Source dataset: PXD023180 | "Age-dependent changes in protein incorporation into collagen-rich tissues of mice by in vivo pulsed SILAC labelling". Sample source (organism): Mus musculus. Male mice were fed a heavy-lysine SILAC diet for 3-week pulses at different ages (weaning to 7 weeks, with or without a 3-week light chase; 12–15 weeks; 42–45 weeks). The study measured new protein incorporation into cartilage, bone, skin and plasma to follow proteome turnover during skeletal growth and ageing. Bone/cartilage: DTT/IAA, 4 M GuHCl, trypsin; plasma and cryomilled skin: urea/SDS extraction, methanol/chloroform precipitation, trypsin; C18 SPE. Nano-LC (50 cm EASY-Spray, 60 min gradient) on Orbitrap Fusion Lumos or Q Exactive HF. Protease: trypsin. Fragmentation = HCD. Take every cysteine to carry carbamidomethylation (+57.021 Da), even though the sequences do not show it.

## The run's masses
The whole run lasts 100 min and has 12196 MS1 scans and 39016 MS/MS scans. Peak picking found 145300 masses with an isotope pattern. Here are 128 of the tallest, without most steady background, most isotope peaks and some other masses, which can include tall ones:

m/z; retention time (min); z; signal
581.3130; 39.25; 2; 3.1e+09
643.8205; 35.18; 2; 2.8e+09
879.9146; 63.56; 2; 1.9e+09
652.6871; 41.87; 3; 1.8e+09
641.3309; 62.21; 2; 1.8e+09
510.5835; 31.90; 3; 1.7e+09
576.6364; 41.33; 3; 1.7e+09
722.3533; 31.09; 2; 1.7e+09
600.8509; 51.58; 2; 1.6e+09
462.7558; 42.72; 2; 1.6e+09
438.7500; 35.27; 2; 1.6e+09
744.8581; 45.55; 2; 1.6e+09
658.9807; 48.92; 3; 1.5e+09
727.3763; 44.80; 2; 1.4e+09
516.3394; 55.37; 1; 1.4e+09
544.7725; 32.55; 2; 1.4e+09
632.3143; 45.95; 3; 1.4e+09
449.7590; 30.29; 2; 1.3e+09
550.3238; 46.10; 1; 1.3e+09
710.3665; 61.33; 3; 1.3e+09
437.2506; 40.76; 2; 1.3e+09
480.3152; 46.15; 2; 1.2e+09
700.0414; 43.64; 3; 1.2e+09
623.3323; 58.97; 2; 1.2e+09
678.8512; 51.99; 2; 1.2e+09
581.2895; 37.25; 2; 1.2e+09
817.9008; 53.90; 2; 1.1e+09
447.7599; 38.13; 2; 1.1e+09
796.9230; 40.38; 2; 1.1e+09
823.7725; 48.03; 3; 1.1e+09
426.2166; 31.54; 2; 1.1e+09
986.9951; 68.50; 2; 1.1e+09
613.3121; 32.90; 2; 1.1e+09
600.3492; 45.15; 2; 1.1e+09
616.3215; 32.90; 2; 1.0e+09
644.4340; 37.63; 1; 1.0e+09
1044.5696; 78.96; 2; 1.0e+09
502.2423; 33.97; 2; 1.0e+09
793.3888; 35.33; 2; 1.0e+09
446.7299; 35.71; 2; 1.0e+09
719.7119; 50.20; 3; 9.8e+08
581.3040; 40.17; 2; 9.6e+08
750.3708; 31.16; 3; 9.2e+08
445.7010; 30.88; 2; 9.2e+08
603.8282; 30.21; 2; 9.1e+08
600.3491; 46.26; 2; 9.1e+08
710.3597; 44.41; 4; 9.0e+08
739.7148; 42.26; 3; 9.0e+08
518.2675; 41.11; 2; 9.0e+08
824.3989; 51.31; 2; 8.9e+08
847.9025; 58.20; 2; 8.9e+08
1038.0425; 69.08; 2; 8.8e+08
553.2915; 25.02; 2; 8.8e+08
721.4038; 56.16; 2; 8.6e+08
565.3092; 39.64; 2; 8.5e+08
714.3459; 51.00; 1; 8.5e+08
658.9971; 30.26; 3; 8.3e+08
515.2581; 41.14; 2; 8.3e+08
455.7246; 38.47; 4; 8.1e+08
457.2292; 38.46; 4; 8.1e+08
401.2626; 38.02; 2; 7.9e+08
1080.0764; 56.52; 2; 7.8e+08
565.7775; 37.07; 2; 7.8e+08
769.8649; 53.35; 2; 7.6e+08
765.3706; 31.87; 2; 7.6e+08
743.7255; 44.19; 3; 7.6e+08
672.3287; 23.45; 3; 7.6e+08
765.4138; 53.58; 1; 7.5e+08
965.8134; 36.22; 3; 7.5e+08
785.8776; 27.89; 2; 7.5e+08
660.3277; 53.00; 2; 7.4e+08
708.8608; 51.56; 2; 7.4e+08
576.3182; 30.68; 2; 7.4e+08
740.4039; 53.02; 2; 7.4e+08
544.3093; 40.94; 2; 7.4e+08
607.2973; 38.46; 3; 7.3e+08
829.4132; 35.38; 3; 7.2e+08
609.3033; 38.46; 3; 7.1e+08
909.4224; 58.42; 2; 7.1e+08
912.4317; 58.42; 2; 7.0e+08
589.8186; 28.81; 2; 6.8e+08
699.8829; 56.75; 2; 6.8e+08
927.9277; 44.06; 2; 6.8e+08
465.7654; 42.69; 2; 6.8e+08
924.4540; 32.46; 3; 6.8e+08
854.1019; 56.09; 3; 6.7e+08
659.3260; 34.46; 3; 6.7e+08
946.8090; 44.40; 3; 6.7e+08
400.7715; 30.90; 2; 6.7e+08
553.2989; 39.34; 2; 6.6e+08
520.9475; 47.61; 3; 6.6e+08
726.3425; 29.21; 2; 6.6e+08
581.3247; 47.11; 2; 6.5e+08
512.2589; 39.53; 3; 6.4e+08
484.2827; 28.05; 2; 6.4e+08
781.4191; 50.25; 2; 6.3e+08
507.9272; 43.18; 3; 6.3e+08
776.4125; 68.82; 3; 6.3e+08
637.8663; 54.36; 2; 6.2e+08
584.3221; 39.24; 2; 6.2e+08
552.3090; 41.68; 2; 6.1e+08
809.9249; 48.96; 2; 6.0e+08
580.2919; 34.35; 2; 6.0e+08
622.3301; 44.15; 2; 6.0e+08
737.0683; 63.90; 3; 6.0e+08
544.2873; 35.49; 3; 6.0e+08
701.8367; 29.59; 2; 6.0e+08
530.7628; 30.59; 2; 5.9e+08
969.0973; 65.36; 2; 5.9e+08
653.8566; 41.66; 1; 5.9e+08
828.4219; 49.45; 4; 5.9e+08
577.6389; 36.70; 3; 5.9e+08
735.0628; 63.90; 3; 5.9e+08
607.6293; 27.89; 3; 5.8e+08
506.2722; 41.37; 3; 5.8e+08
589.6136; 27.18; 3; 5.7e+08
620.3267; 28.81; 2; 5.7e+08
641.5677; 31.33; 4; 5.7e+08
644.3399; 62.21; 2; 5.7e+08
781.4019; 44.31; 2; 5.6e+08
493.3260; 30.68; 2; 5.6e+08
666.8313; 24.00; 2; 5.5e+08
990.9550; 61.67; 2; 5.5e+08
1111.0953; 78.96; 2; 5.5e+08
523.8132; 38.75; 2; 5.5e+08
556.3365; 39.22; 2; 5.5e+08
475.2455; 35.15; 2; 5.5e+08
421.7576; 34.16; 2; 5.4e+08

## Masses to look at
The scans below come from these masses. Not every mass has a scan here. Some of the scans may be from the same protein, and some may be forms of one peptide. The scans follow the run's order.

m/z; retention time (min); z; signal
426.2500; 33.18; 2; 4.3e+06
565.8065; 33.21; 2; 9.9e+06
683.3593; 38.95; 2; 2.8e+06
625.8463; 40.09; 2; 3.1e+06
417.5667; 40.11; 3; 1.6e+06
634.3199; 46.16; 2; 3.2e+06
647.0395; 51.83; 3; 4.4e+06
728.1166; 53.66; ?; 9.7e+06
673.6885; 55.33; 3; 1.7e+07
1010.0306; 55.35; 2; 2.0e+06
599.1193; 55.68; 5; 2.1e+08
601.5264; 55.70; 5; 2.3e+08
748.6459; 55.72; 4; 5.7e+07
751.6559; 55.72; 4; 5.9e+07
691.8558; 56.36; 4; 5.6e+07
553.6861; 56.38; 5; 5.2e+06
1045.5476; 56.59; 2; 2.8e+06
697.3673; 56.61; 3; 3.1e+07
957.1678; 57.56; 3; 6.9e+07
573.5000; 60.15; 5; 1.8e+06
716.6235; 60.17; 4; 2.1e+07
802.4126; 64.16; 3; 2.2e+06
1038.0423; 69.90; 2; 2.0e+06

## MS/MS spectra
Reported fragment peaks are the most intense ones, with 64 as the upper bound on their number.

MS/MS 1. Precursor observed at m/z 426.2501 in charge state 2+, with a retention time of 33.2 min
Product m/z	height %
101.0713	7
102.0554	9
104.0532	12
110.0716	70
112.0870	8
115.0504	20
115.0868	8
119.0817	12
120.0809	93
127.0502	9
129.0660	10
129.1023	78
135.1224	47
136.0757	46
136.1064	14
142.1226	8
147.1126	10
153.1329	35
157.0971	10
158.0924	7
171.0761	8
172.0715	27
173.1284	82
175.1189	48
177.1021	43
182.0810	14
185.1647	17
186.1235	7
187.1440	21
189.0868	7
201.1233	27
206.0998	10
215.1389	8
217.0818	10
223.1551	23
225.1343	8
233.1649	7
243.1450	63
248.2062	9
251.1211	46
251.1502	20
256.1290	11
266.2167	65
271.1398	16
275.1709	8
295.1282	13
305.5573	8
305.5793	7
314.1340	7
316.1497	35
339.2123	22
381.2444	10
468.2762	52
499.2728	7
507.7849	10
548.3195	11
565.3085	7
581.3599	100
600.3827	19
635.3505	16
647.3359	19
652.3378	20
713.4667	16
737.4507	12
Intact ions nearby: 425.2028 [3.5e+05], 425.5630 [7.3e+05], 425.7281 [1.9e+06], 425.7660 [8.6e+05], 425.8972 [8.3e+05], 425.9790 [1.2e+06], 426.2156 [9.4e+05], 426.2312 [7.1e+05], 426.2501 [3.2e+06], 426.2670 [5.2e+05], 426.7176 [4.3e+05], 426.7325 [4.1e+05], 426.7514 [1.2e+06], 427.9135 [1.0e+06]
Marked peaks: {"153.1329": "y_1 +K(+6.02)", "266.2167": "y_2 +L", "381.2444": "y_3 +D", "468.2762": "y_4 +S", "581.3599": "y_5 +I", "737.4507": "y_7 +GV", "115.0504": "b_2 +GG", "172.0715": "b_3 +G", "271.1398": "b_4 +V", "135.1224": "y_1-H2O", "136.1064": "y_1-NH3", "248.2062": "y_2-H2O", "243.1450": "a_4", "316.1497": "int ISD"}
What it could be: {"GGGVISDLK(+6.02)": "99%"}
Source protein: CD177 antigen (Cd177, Q8R2S8)

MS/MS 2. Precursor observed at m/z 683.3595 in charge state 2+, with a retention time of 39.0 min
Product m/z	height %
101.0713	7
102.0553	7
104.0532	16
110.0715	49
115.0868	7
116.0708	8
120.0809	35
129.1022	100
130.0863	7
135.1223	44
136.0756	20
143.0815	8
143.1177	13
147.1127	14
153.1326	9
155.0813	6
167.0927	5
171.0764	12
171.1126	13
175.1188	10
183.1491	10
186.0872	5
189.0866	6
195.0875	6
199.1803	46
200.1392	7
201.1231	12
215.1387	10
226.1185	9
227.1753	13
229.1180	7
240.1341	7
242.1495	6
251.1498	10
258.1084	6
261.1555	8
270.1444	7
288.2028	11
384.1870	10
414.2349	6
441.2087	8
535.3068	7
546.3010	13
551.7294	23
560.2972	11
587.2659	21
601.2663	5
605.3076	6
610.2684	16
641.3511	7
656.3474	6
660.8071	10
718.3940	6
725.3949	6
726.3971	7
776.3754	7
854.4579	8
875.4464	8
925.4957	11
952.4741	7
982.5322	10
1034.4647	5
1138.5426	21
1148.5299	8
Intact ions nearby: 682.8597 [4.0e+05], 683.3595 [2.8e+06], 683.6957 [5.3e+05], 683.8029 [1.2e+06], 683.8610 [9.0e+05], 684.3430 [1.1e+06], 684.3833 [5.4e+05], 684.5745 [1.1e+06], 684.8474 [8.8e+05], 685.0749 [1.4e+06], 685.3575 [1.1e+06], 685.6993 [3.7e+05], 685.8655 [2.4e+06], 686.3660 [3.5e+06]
Marked peaks: {"384.1870": "y_3 +HLD", "441.2087": "y_4 +G", "952.4741": "y_10", "1138.5426": "y_12 +AD", "414.2349": "b_4", "854.4579": "b_9", "925.4957": "b_10 +A", "982.5322": "b_11 +G", "560.2972": "b_12²⁺ +H", "229.1180": "y_2-H2O", "110.0715": "immonium H"}
What it could be: {"KVADALANAAGHLD": "80%"}
Source protein: Alpha globin 1 (Hba-a1, Q91VB8), if the peptide is right

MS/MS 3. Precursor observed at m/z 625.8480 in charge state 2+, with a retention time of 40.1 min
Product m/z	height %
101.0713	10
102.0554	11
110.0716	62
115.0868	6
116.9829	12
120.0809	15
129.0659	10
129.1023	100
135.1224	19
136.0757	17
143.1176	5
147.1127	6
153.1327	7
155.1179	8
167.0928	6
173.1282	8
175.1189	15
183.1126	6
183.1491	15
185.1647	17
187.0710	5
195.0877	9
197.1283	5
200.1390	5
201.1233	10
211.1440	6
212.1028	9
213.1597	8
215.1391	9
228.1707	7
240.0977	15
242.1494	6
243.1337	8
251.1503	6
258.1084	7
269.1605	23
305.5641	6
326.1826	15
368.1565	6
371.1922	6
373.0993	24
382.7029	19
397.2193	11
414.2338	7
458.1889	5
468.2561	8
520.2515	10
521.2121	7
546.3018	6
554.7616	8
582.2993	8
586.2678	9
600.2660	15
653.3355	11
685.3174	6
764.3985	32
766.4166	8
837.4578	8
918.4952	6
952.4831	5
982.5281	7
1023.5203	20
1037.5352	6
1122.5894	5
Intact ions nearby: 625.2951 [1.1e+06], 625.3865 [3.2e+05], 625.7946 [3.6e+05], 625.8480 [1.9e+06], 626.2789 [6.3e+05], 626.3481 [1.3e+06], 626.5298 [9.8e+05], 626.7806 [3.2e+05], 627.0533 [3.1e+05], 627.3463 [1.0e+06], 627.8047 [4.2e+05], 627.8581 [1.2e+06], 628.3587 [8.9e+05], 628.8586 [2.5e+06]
Marked peaks: {"269.1605": "y_2 +HL", "326.1826": "y_3 +G", "397.2193": "y_4 +A", "468.2561": "y_5 +A", "582.2993": "y_6 +N", "653.3355": "y_7 +A", "766.4166": "y_8 +L", "837.4578": "y_9 +A", "952.4831": "y_10 +D", "1023.5203": "y_11 +A", "1122.5894": "y_12 +V", "228.1707": "b_2 +KV", "414.2338": "b_4 +AD", "982.5281": "b_11", "251.1503": "y_2-H2O", "211.1440": "b_2-NH3", "258.1084": "int ADA", "371.1922": "int ADAL", "110.0716": "immonium H"}
What it could be: {"KVADALANAAGHL": "99%"}
Source protein: Alpha globin 1 (Hba-a1, Q91VB8)

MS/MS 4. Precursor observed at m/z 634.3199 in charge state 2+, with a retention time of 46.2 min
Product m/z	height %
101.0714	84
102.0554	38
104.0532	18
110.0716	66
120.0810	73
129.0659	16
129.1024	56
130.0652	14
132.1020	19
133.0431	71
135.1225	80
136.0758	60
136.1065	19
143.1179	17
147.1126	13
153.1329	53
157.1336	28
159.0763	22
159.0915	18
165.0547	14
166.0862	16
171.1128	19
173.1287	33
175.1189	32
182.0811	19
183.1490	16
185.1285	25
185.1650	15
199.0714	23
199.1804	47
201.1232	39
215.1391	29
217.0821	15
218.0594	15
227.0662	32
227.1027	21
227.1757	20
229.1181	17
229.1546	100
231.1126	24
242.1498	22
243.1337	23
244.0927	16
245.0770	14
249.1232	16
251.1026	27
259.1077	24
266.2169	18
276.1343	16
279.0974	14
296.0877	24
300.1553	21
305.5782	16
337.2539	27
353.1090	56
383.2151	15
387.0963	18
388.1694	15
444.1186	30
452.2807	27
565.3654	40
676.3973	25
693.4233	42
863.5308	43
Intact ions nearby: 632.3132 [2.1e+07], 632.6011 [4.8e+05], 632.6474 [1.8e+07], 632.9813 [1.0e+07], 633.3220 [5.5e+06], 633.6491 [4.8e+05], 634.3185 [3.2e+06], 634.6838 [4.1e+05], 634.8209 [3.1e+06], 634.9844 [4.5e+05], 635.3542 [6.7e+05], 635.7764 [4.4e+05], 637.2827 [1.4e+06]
Marked peaks: {"153.1329": "y_1 +K(+6.02)", "266.2169": "y_2 +L", "337.2539": "y_3 +A", "452.2807": "y_4 +D", "565.3654": "y_5 +L", "693.4233": "y_6 +Q", "863.5308": "y_8 +GL", "245.0770": "b_2 +ED", "135.1225": "y_1-H2O", "136.1065": "y_1-NH3", "676.3973": "y_6-NH3", "227.0662": "b_2-H2O", "387.0963": "b_3-H2O", "444.1186": "b_4-H2O", "102.0554": "a_1", "217.0821": "a_2", "300.1553": "int LDA", "101.0714": "immonium Q", "133.0431": "immonium C(cam)"}
What it could be: {"EDCGLQLDALK(+6.02)": "99%"}
Source protein: CD177 antigen (Cd177, Q8R2S8)

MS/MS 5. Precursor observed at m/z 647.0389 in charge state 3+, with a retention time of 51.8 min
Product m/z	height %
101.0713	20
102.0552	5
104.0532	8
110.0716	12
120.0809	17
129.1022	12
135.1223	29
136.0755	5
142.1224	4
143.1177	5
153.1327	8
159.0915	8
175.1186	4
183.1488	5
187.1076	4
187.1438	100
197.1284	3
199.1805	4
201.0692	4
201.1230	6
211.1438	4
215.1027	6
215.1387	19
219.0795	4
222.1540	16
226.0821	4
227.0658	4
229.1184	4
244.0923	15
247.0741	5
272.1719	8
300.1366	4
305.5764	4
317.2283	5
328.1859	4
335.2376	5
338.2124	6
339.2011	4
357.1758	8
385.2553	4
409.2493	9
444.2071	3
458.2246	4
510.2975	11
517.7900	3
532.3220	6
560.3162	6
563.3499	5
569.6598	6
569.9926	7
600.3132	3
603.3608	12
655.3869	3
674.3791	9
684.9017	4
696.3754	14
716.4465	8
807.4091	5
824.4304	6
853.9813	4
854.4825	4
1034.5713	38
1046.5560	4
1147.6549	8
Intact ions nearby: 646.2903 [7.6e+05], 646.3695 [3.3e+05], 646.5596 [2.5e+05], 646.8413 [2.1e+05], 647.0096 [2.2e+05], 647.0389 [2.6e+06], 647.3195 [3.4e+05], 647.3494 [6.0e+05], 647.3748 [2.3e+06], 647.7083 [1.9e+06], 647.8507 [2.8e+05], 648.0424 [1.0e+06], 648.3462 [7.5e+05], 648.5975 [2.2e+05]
Marked peaks: {"153.1327": "y_1 +K(+6.02)", "338.2124": "y_3 +GQ", "409.2493": "y_4 +A", "510.2975": "y_5 +T", "696.3754": "y_6 +W", "824.4304": "y_7 +Q", "1034.5713": "y_9 +PL", "517.7900": "y_9²⁺", "1147.6549": "y_10 +L", "684.9017": "y_12²⁺ +SK(+6.02)", "215.1387": "b_2 +TI", "458.2246": "b_4 +QD", "135.1223": "y_1-H2O", "807.4091": "y_7-NH3", "853.9813": "y_15-H2O²⁺", "854.4825": "y_15-NH3²⁺", "197.1284": "b_2-H2O", "187.1438": "a_2", "183.1488": "int LP-CO", "201.1230": "int IS", "211.1438": "int LP", "222.1540": "int SK(+6.02)", "229.1184": "int DI", "244.0923": "int QD", "317.2283": "int ISK(+6.02)-H2O", "335.2376": "int ISK(+6.02)", "339.2011": "int PLQ", "357.1758": "int IQD", "444.2071": "int QDIS", "101.0713": "immonium Q", "159.0915": "immonium W"}
What it could be: {"TIQDISK(+6.02)LPLQWTAGQK(+6.02)": "99%"}
Source protein: CD177 antigen (Cd177, Q8R2S8)

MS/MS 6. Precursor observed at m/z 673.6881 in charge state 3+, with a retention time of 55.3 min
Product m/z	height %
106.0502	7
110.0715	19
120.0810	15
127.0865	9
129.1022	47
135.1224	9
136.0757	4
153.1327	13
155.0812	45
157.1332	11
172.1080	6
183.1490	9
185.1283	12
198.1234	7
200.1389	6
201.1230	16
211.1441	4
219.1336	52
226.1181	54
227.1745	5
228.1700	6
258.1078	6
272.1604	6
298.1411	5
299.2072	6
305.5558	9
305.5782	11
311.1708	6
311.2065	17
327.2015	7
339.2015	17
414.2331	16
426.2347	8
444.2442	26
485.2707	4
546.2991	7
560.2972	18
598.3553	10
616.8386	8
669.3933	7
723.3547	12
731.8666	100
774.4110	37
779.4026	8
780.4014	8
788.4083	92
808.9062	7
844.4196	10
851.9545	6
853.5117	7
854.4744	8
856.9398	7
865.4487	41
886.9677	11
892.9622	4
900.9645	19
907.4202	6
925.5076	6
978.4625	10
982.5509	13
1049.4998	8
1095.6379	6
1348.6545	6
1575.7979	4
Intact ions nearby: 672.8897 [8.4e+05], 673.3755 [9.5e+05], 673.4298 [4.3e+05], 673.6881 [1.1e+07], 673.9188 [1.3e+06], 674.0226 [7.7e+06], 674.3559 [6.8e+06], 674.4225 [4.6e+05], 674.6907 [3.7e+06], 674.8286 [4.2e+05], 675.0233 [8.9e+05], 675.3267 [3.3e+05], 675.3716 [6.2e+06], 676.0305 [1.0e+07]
Marked peaks: {"106.0502": "y_1 +S", "219.1336": "y_2 +L", "444.2442": "y_5 +PGA", "228.1700": "b_2 +KV", "299.2072": "b_3 +A", "414.2331": "b_4 +D", "485.2707": "b_5 +A", "598.3553": "b_6 +L", "669.3933": "b_7 +A", "854.4744": "b_9 +NA", "925.5076": "b_10 +A", "560.2972": "b_12²⁺ +GH", "616.8386": "b_13²⁺ +L", "731.8666": "b_15²⁺ +DD", "1575.7979": "b_16 +L", "788.4083": "b_16²⁺", "865.4487": "b_18²⁺ +PG", "900.9645": "b_19²⁺ +A", "201.1230": "y_2-H2O", "272.1604": "y_3-H2O", "426.2347": "y_5-H2O", "211.1441": "b_2-NH3", "723.3547": "b_15-NH3²⁺", "779.4026": "b_16-H2O²⁺", "856.9398": "b_18-NH3²⁺", "127.0865": "int PG-CO", "155.0812": "int PG", "157.1332": "int AL-CO", "185.1283": "int AL", "226.1181": "int PGA", "258.1078": "int ADA", "339.2015": "int LPGA", "110.0715": "immonium H"}
What it could be: {"KVADALANAAGHLDDLPGALS": "99%"}
Source protein: Alpha globin 1 (Hba-a1, Q91VB8)

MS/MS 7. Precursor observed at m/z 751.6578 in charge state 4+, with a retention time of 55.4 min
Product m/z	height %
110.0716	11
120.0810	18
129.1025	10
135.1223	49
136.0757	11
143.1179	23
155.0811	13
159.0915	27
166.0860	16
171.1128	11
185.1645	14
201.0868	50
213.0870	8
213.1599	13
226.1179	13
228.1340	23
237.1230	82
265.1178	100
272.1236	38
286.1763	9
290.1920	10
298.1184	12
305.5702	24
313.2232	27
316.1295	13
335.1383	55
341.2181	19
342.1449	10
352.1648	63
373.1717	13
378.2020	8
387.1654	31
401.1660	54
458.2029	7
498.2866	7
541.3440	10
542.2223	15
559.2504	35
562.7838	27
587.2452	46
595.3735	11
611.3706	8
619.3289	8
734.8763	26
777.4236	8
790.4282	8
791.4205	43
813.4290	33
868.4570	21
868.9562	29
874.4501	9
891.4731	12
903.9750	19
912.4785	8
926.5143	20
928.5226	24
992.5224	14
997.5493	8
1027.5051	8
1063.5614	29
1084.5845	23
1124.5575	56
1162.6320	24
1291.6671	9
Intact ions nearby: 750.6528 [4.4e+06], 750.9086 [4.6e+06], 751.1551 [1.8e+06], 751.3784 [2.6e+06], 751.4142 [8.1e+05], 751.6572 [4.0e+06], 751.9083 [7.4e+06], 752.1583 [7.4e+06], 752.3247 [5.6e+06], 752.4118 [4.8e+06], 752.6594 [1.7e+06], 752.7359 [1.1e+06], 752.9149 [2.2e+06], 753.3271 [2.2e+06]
Marked peaks: {"290.1920": "y_2 +HK(+6.02)", "498.2866": "y_4 +HA", "611.3706": "y_5 +L", "813.4290": "y_7 +SD", "926.5143": "y_8 +L", "997.5493": "y_9 +A", "1084.5845": "y_10 +S", "734.8763": "b_15²⁺", "791.4205": "b_16²⁺ +L", "868.4570": "b_18²⁺ +PG", "903.9750": "b_19²⁺ +A", "135.1223": "y_1-H2O", "874.4501": "y_17-H2O²⁺", "1063.5614": "y_21-H2O²⁺", "110.0716": "immonium H", "868.9562": "b_18²⁺ iso1"}
What it could be: {"K(+6.02)VADALANAAGHLDDLPGALSALSDLHAHK(+6.02)": "90%"}
Source protein: Alpha globin 1 (Hba-a1, Q91VB8)

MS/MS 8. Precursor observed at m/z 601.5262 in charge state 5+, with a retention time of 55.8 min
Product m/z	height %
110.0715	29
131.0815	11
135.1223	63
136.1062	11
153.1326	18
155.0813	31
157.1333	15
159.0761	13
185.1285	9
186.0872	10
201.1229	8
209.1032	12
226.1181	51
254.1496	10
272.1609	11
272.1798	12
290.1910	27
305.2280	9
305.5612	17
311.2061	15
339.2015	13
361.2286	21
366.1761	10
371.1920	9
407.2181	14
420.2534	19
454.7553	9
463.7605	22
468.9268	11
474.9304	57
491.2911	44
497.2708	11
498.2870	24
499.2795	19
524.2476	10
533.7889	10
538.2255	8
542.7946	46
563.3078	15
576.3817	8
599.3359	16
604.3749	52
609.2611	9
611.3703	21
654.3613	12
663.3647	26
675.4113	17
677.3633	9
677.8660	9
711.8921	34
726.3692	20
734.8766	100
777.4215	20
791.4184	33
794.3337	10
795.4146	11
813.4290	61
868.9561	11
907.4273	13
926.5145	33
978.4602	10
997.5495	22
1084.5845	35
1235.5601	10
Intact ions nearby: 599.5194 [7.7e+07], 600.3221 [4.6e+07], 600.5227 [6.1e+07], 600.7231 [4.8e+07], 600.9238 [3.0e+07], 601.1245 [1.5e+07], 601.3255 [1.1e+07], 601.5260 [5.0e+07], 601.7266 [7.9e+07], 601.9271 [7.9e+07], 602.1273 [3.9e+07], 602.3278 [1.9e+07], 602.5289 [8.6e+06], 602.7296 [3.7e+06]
The same neutral mass as scan 7, at another charge and at about the same time. Recurring here: that scan's b_16²⁺, y_2, y_4, y_5, y_7, y_8, y_9 and y_10.
Marked peaks: {"153.1326": "y_1 +K(+6.02)", "290.1910": "y_2 +H", "361.2286": "y_3 +A", "498.2870": "y_4 +H", "611.3703": "y_5 +L", "813.4290": "y_7 +SD", "407.2181": "y_7²⁺", "926.5145": "y_8 +L", "463.7605": "y_8²⁺", "997.5495": "y_9 +A", "499.2795": "y_9²⁺", "1084.5845": "y_10 +S", "542.7946": "y_10²⁺", "599.3359": "y_11²⁺ +L", "663.3647": "y_13²⁺ +GA", "711.8921": "y_14²⁺ +P", "474.9304": "y_14³⁺", "305.2280": "b_3 +K(+6.02)VA", "420.2534": "b_4 +D", "491.2911": "b_5 +A", "604.3749": "b_6 +L", "675.4113": "b_7 +A", "563.3078": "b_12²⁺", "677.3633": "b_14²⁺ +LD", "734.8766": "b_15²⁺ +D", "791.4184": "b_16²⁺ +L", "135.1223": "y_1-H2O", "136.1062": "y_1-NH3", "272.1798": "y_2-H2O", "795.4146": "y_7-H2O", "454.7553": "y_8-H2O²⁺", "533.7889": "y_10-H2O²⁺", "654.3613": "y_13-H2O²⁺", "726.3692": "b_15-NH3²⁺", "576.3817": "a_6", "131.0815": "int SA-CO", "155.0813": "int PG", "157.1333": "int AL-CO", "159.0761": "int SA", "185.1285": "int AL", "186.0872": "int AN", "201.1229": "int LS", "209.1032": "int HA", "226.1181": "int PGA", "254.1496": "int ALS-H2O", "272.1609": "int ALS", "339.2015": "int LPGA", "366.1761": "int HLD", "371.1920": "int ADAL", "497.2708": "int PGALSA", "110.0715": "immonium H", "677.8660": "b_14²⁺ iso1"}
What it could be: {"K(+6.02)VADALANAAGHLDDLPGALSALSDLHAHK(+6.02)": "99%"}
Source protein: Alpha globin 1 (Hba-a1, Q91VB8)

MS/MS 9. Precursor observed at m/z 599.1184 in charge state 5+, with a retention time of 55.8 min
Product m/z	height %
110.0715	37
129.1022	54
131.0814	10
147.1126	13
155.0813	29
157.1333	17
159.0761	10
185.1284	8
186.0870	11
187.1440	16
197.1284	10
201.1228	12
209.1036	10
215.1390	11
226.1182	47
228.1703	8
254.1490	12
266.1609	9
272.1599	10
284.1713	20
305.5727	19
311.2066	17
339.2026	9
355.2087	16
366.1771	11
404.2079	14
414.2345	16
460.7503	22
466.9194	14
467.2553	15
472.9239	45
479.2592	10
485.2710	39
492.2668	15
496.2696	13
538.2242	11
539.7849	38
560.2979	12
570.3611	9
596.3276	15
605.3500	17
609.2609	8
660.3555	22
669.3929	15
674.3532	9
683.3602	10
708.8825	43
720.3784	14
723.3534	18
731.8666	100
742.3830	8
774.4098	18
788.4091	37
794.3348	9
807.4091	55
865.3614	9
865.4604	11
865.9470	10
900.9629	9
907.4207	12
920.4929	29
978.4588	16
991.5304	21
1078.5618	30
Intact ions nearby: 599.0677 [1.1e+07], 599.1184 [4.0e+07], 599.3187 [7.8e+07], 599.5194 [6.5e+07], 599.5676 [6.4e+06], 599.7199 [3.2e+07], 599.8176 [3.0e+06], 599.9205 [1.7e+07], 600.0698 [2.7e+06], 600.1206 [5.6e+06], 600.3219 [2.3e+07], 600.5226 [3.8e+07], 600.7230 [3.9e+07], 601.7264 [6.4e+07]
Compared with scan 6, the neutral mass is about 972.51 Da heavier. Recurring here: that scan's b_2, b_4, b_5, b_7, b_12²⁺, b_15²⁺, b_16²⁺ and b_19²⁺. Shifted by that mass: scan 6's y_1 to 1078.5618 (y_10 here).
Marked peaks: {"147.1126": "y_1 +K", "284.1713": "y_2 +H", "355.2087": "y_3 +A", "492.2668": "y_4 +H", "605.3500": "y_5 +L", "720.3784": "y_6 +D", "807.4091": "y_7 +S", "404.2079": "y_7²⁺", "920.4929": "y_8 +L", "460.7503": "y_8²⁺", "991.5304": "y_9 +A", "496.2696": "y_9²⁺", "1078.5618": "y_10 +S", "539.7849": "y_10²⁺", "596.3276": "y_11²⁺ +L", "660.3555": "y_13²⁺ +GA", "708.8825": "y_14²⁺ +P", "472.9239": "y_14³⁺", "228.1703": "b_2 +KV", "414.2345": "b_4 +AD", "485.2710": "b_5 +A", "669.3929": "b_7 +LA", "560.2979": "b_12²⁺", "674.3532": "b_14²⁺ +LD", "731.8666": "b_15²⁺ +D", "788.4091": "b_16²⁺ +L", "900.9629": "b_19²⁺ +PGA", "129.1022": "y_1-H2O", "266.1609": "y_2-H2O", "467.2553": "b_5-H2O", "723.3534": "b_15-NH3²⁺", "131.0814": "int SA-CO", "155.0813": "int PG", "157.1333": "int AL-CO", "159.0761": "int SA", "185.1284": "int AL", "186.0870": "int AN", "201.1228": "int LS", "209.1036": "int HA", "226.1182": "int PGA", "254.1490": "int ALS-H2O", "272.1599": "int ALS", "339.2026": "int LPGA", "366.1771": "int HLD", "110.0715": "immonium H"}
What it could be: {"KVADALANAAGHLDDLPGALSALSDLHAHK": "99%"}
Source protein: Alpha globin 1 (Hba-a1, Q91VB8)

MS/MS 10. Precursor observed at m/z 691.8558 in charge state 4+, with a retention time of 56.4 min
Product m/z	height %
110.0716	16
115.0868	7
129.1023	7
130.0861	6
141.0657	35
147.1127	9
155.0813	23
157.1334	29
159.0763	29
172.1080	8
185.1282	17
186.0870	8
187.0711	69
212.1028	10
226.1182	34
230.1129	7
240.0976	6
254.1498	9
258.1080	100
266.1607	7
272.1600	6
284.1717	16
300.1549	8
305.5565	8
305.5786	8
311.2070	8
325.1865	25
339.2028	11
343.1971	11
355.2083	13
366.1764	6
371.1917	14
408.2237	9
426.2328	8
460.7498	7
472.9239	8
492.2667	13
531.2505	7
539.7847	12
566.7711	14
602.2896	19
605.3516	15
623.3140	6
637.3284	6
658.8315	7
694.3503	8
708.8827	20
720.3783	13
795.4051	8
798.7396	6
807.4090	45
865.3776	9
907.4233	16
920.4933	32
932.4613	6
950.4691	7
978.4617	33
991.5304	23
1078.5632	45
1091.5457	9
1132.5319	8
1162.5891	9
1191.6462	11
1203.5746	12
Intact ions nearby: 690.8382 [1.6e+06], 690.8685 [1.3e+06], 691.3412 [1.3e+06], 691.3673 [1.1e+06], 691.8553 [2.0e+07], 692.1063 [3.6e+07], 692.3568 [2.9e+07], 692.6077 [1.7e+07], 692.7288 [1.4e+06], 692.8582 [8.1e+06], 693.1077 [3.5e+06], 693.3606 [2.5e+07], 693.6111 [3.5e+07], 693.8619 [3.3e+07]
Relative to scan 9, the neutral mass is about 227.16 Da lighter. Recurring here: that scan's y_7, y_8, y_8²⁺, y_9, y_10, y_10²⁺, y_14²⁺ and y_14³⁺. Shifted by that mass: that scan's b_4 to 187.0711 (b_2 here), b_5 to 258.1080 (b_3 here).
Marked peaks: {"147.1127": "y_1 +K", "284.1717": "y_2 +H", "355.2083": "y_3 +A", "492.2667": "y_4 +H", "605.3516": "y_5 +L", "720.3783": "y_6 +D", "807.4090": "y_7 +S", "920.4933": "y_8 +L", "460.7498": "y_8²⁺", "991.5304": "y_9 +A", "1078.5632": "y_10 +S", "539.7847": "y_10²⁺", "1191.6462": "y_11 +L", "708.8827": "y_14²⁺ +PGA", "472.9239": "y_14³⁺", "798.7396": "y_24³⁺", "187.0711": "b_2 +AD", "258.1080": "b_3 +A", "371.1917": "b_4 +L", "129.1023": "y_1-H2O", "130.0861": "y_1-NH3", "266.1607": "y_2-H2O", "240.0976": "b_3-H2O", "159.0763": "a_2", "230.1129": "a_3", "343.1971": "a_4", "155.0813": "int PG", "157.1334": "int AL-CO", "185.1282": "int AL", "186.0870": "int AN", "226.1182": "int PGA", "254.1498": "int ALS-H2O", "272.1600": "int ALS", "300.1549": "int DAL", "339.2028": "int LPGA", "366.1764": "int HLD", "426.2328": "int PGALS", "110.0716": "immonium H"}
What it could be: {"ADALANAAGHLDDLPGALSALSDLHAHK": "99%"}
Source protein: Alpha globin 1 (Hba-a1, Q91VB8)

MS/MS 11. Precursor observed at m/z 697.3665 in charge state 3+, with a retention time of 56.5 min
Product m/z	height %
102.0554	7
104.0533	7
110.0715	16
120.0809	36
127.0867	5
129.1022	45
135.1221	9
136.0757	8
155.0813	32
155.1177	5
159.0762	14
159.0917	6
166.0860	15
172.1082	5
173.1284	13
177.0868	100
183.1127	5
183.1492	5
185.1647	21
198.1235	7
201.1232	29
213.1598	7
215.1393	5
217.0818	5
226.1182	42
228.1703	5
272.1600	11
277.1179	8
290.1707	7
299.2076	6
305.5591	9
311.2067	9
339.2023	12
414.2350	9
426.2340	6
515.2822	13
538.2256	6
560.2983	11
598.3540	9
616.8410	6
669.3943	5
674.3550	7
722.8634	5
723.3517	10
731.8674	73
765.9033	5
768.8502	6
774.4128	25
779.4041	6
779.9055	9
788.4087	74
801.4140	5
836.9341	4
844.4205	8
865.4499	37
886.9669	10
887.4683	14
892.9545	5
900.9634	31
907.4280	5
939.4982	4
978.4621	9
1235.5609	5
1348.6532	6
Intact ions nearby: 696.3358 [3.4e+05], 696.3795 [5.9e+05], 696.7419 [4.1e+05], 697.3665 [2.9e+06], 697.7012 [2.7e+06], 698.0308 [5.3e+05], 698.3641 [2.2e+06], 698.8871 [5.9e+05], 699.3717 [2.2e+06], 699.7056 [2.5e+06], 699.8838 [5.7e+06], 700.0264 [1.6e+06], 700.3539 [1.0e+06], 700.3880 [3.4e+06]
Against scan 6, the neutral mass is about 71.04 Da heavier. Recurring here: scan 6's b_6, b_7, b_12²⁺, b_13²⁺, b_15²⁺, b_16²⁺, b_18²⁺ and b_19²⁺. Moved by the same mass: that scan's y_1 to 177.0868 (y_2 here), y_2 to 290.1707 (y_3 here), y_5 to 515.2822 (y_6 here).
Marked peaks: {"177.0868": "y_2 +SA", "290.1707": "y_3 +L", "515.2822": "y_6 +PGA", "228.1703": "b_2 +KV", "299.2076": "b_3 +A", "414.2350": "b_4 +D", "598.3540": "b_6 +AL", "669.3943": "b_7 +A", "560.2983": "b_12²⁺", "616.8410": "b_13²⁺ +L", "674.3550": "b_14²⁺ +D", "731.8674": "b_15²⁺ +D", "788.4087": "b_16²⁺ +L", "836.9341": "b_17²⁺ +P", "865.4499": "b_18²⁺ +G", "900.9634": "b_19²⁺ +A", "159.0762": "y_2-H2O", "272.1600": "y_3-H2O", "722.8634": "b_15-H2O²⁺", "723.3517": "b_15-NH3²⁺", "779.4041": "b_16-H2O²⁺", "127.0867": "int PG-CO", "155.0813": "int PG", "173.1284": "int LS-CO", "183.1127": "int LS-H2O", "201.1232": "int LS", "226.1182": "int PGA", "339.2023": "int LPGA", "426.2340": "int PGALS", "110.0715": "immonium H", "779.9055": "b_16-H2O²⁺ iso1"}
What it could be: {"KVADALANAAGHLDDLPGALSA": "99%"}
Source protein: Alpha globin 1 (Hba-a1, Q91VB8)

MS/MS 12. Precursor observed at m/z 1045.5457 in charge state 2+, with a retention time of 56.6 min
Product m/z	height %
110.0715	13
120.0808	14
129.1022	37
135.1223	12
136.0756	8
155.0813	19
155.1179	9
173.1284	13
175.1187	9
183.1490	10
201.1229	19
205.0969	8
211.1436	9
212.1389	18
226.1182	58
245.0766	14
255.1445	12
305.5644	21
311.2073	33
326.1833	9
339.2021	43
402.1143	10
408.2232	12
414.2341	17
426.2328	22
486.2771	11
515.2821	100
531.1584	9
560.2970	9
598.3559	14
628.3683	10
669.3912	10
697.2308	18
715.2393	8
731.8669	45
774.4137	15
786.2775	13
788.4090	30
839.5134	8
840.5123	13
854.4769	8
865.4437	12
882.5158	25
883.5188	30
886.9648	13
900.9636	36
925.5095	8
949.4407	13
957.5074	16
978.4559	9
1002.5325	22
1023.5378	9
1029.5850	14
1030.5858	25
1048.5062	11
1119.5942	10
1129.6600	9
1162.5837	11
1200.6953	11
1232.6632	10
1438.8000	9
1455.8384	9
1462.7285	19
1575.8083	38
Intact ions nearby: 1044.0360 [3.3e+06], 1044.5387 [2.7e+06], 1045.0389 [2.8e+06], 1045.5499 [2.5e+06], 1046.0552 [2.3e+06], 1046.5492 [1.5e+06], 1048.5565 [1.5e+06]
The same neutral mass as scan 11, at another charge and at about the same time. The peaks in common include scan 11's b_6, b_7, b_12²⁺, b_15²⁺, b_16²⁺, b_18²⁺, b_19²⁺ and y_6.
Marked peaks: {"515.2821": "y_6", "628.3683": "y_7 +L", "414.2341": "b_4", "598.3559": "b_6 +AL", "669.3912": "b_7 +A", "854.4769": "b_9 +NA", "925.5095": "b_10 +A", "1119.5942": "b_12 +GH", "560.2970": "b_12²⁺", "1232.6632": "b_13 +L", "1462.7285": "b_15 +DD", "731.8669": "b_15²⁺", "1575.8083": "b_16 +L", "788.4090": "b_16²⁺", "865.4437": "b_18²⁺ +PG", "900.9636": "b_19²⁺ +A", "957.5074": "b_20²⁺ +L", "211.1436": "b_2-NH3", "226.1182": "int PGA", "339.2021": "int LPGA", "426.2328": "int PGALS", "110.0715": "immonium H"}
What it could be: {"KVADALANAAGHLDDLPGALSA": "99%"}
Source protein: Alpha globin 1 (Hba-a1, Q91VB8)

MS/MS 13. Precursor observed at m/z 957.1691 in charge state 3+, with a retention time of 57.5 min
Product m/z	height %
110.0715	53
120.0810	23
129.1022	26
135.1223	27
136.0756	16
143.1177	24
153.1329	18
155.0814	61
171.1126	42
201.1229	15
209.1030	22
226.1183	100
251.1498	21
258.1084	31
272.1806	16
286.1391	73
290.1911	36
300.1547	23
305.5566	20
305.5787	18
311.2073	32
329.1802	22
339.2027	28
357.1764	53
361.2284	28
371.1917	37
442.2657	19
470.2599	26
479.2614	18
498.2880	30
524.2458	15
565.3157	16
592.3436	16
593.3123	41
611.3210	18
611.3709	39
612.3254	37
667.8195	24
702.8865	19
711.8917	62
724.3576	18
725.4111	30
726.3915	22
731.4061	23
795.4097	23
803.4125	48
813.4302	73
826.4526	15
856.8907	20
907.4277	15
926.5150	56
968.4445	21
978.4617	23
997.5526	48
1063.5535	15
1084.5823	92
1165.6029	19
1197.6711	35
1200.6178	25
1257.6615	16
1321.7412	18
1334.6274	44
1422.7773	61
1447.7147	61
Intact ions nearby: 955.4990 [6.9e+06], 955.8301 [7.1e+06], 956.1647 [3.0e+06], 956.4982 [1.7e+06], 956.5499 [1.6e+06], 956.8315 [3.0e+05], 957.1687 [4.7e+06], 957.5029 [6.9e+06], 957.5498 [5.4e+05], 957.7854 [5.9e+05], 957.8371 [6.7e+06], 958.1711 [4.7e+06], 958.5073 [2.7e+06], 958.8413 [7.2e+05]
Compared with scan 8, this peptide measures about 134.11 Da lighter. The peaks in common include that scan's y_3, y_4, y_5, y_7, y_8, y_9, y_10 and y_14²⁺. Moved by the same mass, divided by the ion's charge: that scan's b_3 to 171.1126 (b_2 here), b_4 to 286.1391 (b_3 here), b_5 to 357.1764 (b_4 here), b_6 to 470.2599 (b_5 here), b_15²⁺ to 667.8195 (b_14²⁺ here).
Marked peaks: {"153.1329": "y_1 +K(+6.02)", "290.1911": "y_2 +H", "361.2284": "y_3 +A", "498.2880": "y_4 +H", "611.3709": "y_5 +L", "813.4302": "y_7 +SD", "926.5150": "y_8 +L", "997.5526": "y_9 +A", "1084.5823": "y_10 +S", "1197.6711": "y_11 +L", "1422.7773": "y_14 +PGA", "711.8917": "y_14²⁺", "1200.6178": "y_24²⁺", "171.1126": "b_2 +VA", "286.1391": "b_3 +D", "357.1764": "b_4 +A", "470.2599": "b_5 +L", "1334.6274": "b_14", "667.8195": "b_14²⁺", "1447.7147": "b_15 +L", "724.3576": "b_15²⁺", "135.1223": "y_1-H2O", "272.1806": "y_2-H2O", "702.8865": "y_14-H2O²⁺", "1063.5535": "b_23-H2O²⁺", "143.1177": "a_2", "329.1802": "a_4", "442.2657": "a_5", "155.0814": "int PG", "201.1229": "int LS", "209.1030": "int HA", "226.1183": "int PGA", "251.1498": "int HL", "258.1084": "int ADA", "300.1547": "int DAL", "339.2027": "int LPGA", "371.1917": "int ADAL", "110.0715": "immonium H"}
What it could be: {"VADALANAAGHLDDLPGALSALSDLHAHK(+6.02)": "99%"}
Source protein: Alpha globin 1 (Hba-a1, Q91VB8)

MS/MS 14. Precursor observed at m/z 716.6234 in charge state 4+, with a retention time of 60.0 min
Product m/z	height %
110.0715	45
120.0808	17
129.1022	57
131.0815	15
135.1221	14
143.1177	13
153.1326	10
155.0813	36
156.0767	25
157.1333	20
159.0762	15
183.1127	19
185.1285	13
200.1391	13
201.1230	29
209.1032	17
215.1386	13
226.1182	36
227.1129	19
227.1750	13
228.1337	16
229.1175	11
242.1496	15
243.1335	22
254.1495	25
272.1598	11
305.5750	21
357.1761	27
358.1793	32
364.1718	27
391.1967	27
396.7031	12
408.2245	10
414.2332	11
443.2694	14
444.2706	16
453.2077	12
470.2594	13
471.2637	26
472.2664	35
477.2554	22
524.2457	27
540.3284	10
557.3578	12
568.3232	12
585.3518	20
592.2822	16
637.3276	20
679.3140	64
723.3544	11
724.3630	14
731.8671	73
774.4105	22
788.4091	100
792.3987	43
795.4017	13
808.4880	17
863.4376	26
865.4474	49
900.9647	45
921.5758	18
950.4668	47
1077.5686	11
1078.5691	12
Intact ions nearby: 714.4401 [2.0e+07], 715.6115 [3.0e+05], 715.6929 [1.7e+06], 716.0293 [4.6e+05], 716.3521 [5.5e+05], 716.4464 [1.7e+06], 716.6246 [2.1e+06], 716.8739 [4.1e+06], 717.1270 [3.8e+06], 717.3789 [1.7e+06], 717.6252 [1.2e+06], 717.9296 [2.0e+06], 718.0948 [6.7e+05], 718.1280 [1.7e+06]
Compared with scan 9, the neutral mass is about 128.09 Da lighter. The peaks in common include that scan's b_4, b_15²⁺, b_16²⁺ and b_19²⁺. Shifted by that mass: that scan's y_2 to 156.0767 (y_1 here), y_3 to 227.1129 (y_2 here), y_4 to 364.1718 (y_3 here), y_5 to 477.2554 (y_4 here), y_6 to 592.2822 (y_5 here).
Marked peaks: {"156.0767": "y_1 +H", "227.1129": "y_2 +A", "364.1718": "y_3 +H", "477.2554": "y_4 +L", "592.2822": "y_5 +D", "679.3140": "y_6 +S", "792.3987": "y_7 +L", "396.7031": "y_7²⁺", "863.4376": "y_8 +A", "950.4668": "y_9 +S", "414.2332": "b_4", "731.8671": "b_15²⁺", "788.4091": "b_16²⁺ +L", "865.4474": "b_18²⁺ +PG", "900.9647": "b_19²⁺ +A", "209.1032": "y_2-H2O", "723.3544": "b_15-NH3²⁺", "131.0815": "int SA-CO", "155.0813": "int PG", "157.1333": "int AL-CO", "159.0762": "int SA", "183.1127": "int LS-H2O", "185.1285": "int AL", "201.1230": "int LS", "226.1182": "int PGA", "229.1175": "int LD", "242.1496": "int GAL", "254.1495": "int ALS-H2O", "272.1598": "int ALS", "357.1761": "int VADA", "453.2077": "int SDLH", "110.0715": "immonium H"}
What it could be: {"KVADALANAAGHLDDLPGALSALSDLHAH": "99%"}
Source protein: Alpha globin 1 (Hba-a1, Q91VB8)

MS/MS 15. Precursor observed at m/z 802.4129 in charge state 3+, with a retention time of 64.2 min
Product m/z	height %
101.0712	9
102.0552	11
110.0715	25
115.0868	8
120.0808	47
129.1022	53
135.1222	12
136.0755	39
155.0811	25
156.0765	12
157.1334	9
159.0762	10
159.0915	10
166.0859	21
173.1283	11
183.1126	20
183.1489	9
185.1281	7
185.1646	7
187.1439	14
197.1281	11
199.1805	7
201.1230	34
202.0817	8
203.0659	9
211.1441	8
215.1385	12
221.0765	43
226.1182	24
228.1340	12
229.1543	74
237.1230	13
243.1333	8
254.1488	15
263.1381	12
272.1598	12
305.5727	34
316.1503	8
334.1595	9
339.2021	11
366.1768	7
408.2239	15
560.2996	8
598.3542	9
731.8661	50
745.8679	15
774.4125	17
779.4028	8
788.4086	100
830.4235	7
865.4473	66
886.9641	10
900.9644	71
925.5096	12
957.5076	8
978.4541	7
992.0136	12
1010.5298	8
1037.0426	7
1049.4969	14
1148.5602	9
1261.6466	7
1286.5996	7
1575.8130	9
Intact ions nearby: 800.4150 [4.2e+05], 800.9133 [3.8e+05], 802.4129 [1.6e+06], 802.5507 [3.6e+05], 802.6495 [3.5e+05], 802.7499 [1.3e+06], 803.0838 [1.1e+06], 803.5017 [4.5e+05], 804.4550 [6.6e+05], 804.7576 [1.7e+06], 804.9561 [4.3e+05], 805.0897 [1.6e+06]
Relative to scan 11, the neutral mass is about 315.14 Da heavier. Shared peaks include scan 11's b_6, b_12²⁺, b_15²⁺, b_16²⁺, b_18²⁺ and b_19²⁺. Shifted by that mass: that scan's y_6 to 830.4235 (y_9 here).
Marked peaks: {"221.0765": "y_2 +SD", "334.1595": "y_3 +L", "830.4235": "y_9", "598.3542": "b_6", "925.5096": "b_10", "560.2996": "b_12²⁺ +GH", "731.8661": "b_15²⁺ +LDD", "1575.8130": "b_16 +L", "788.4086": "b_16²⁺", "865.4473": "b_18²⁺ +PG", "900.9644": "b_19²⁺ +A", "957.5076": "b_20²⁺ +L", "203.0659": "y_2-H2O", "316.1503": "y_3-H2O", "211.1441": "b_2-NH3", "779.4028": "b_16-H2O²⁺", "992.0136": "b_21-H2O²⁺", "226.1182": "int PGA", "254.1488": "int ALS-H2O", "272.1598": "int ALS", "339.2021": "int LPGA", "366.1768": "int HLD", "110.0715": "immonium H"}
What it could be: {"KVADALANAAGHLDDLPGALSALSD": "90%"}
Source protein: Alpha globin 1 (Hba-a1, Q91VB8)

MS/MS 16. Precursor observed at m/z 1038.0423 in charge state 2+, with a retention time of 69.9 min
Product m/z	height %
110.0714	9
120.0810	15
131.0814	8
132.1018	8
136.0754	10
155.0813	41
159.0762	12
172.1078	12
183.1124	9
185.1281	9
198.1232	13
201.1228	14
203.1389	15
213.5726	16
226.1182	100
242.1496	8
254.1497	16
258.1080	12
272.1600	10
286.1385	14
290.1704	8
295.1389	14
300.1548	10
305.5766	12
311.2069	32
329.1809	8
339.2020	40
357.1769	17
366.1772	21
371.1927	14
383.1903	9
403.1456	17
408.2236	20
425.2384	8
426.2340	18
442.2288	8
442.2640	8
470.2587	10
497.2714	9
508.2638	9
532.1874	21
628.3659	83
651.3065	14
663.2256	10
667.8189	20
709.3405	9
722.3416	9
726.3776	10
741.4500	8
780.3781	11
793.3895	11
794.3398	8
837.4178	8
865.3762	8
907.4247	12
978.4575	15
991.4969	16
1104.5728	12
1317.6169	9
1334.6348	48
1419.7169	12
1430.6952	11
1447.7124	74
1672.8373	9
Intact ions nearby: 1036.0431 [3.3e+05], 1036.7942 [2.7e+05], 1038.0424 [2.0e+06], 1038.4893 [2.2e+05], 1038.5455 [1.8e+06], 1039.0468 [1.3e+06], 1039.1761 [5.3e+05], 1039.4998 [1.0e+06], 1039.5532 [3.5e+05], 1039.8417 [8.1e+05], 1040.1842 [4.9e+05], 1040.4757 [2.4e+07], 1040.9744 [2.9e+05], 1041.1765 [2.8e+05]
Compared with scan 13, the neutral mass is about 794.42 Da lighter. The peaks in common include that scan's b_3, b_4, b_5, b_14, b_14²⁺ and b_15. Shifted by that mass: scan 13's y_8 to 132.1018 (y_1 here), y_9 to 203.1389 (y_2 here), y_10 to 290.1704 (y_3 here), y_14 to 628.3659 (y_7 here).
Marked peaks: {"132.1018": "y_1 +L", "203.1389": "y_2 +A", "290.1704": "y_3 +S", "628.3659": "y_7", "741.4500": "y_8 +L", "286.1385": "b_3 +VAD", "357.1769": "b_4 +A", "470.2587": "b_5 +L", "726.3776": "b_8 +ANA", "991.4969": "b_11 +AGH", "1104.5728": "b_12 +L", "1334.6348": "b_14 +DD", "667.8189": "b_14²⁺", "1447.7124": "b_15 +L", "1672.8373": "b_18 +PGA", "185.1281": "y_2-H2O", "272.1600": "y_3-H2O", "837.4178": "b_10-NH3", "1317.6169": "b_14-NH3", "1430.6952": "b_15-NH3", "329.1809": "a_4", "442.2640": "a_5", "1419.7169": "a_15", "226.1182": "int PGA", "242.1496": "int GAL", "258.1080": "int ADA", "300.1548": "int DAL", "339.2020": "int LPGA", "366.1772": "int HLD", "371.1927": "int ADAL", "383.1903": "int DLPG", "426.2340": "int PGALS", "497.2714": "int PGALSA", "110.0714": "immonium H"}
What it could be: {"VADALANAAGHLDDLPGALSAL": "99%"}
Source protein: Alpha globin 1 (Hba-a1, Q91VB8)

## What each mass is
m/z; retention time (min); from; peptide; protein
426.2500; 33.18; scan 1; GGGVISDLK(+6.02); Cd177
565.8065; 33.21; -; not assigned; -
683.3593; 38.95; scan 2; KVADALANAAGHLD (uncertain); Hba-a1, if the peptide is right
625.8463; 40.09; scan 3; KVADALANAAGHL; Hba-a1
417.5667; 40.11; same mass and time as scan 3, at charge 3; KVADALANAAGHL; Hba-a1
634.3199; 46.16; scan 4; EDCGLQLDALK(+6.02); Cd177
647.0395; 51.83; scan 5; TIQDISK(+6.02)LPLQWTAGQK(+6.02); Cd177
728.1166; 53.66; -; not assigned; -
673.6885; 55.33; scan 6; KVADALANAAGHLDDLPGALS; Hba-a1
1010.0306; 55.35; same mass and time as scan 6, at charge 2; KVADALANAAGHLDDLPGALS; Hba-a1
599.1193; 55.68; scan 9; KVADALANAAGHLDDLPGALSALSDLHAHK; Hba-a1
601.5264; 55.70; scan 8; K(+6.02)VADALANAAGHLDDLPGALSALSDLHAHK(+6.02); Hba-a1
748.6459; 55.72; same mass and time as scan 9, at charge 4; KVADALANAAGHLDDLPGALSALSDLHAHK; Hba-a1
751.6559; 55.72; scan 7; K(+6.02)VADALANAAGHLDDLPGALSALSDLHAHK(+6.02); Hba-a1
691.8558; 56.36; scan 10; ADALANAAGHLDDLPGALSALSDLHAHK; Hba-a1
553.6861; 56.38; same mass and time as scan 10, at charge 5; ADALANAAGHLDDLPGALSALSDLHAHK; Hba-a1
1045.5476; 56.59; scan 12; KVADALANAAGHLDDLPGALSA; Hba-a1
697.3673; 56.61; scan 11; KVADALANAAGHLDDLPGALSA; Hba-a1
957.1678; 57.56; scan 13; VADALANAAGHLDDLPGALSALSDLHAHK(+6.02); Hba-a1
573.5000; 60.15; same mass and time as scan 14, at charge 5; KVADALANAAGHLDDLPGALSALSDLHAH; Hba-a1
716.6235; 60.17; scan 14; KVADALANAAGHLDDLPGALSALSDLHAH; Hba-a1
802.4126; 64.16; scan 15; KVADALANAAGHLDDLPGALSALSD; Hba-a1
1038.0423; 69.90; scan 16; VADALANAAGHLDDLPGALSAL; Hba-a1

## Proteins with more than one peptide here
- Scans 1, 4 and 5: 3 peptides of CD177 antigen (Cd177, Q8R2S8). These scans cover residues 355-363, 391-401 and 409-425 of its 817 residues.
- Scans 3, 6, 7, 8, 9, 10, 11, 12, 13, 14, 15 and 16: 9 peptides of Alpha globin 1 (Hba-a1, Q91VB8). These scans cover residues 62-91 of its 142 residues. Scan 2 may belong here too.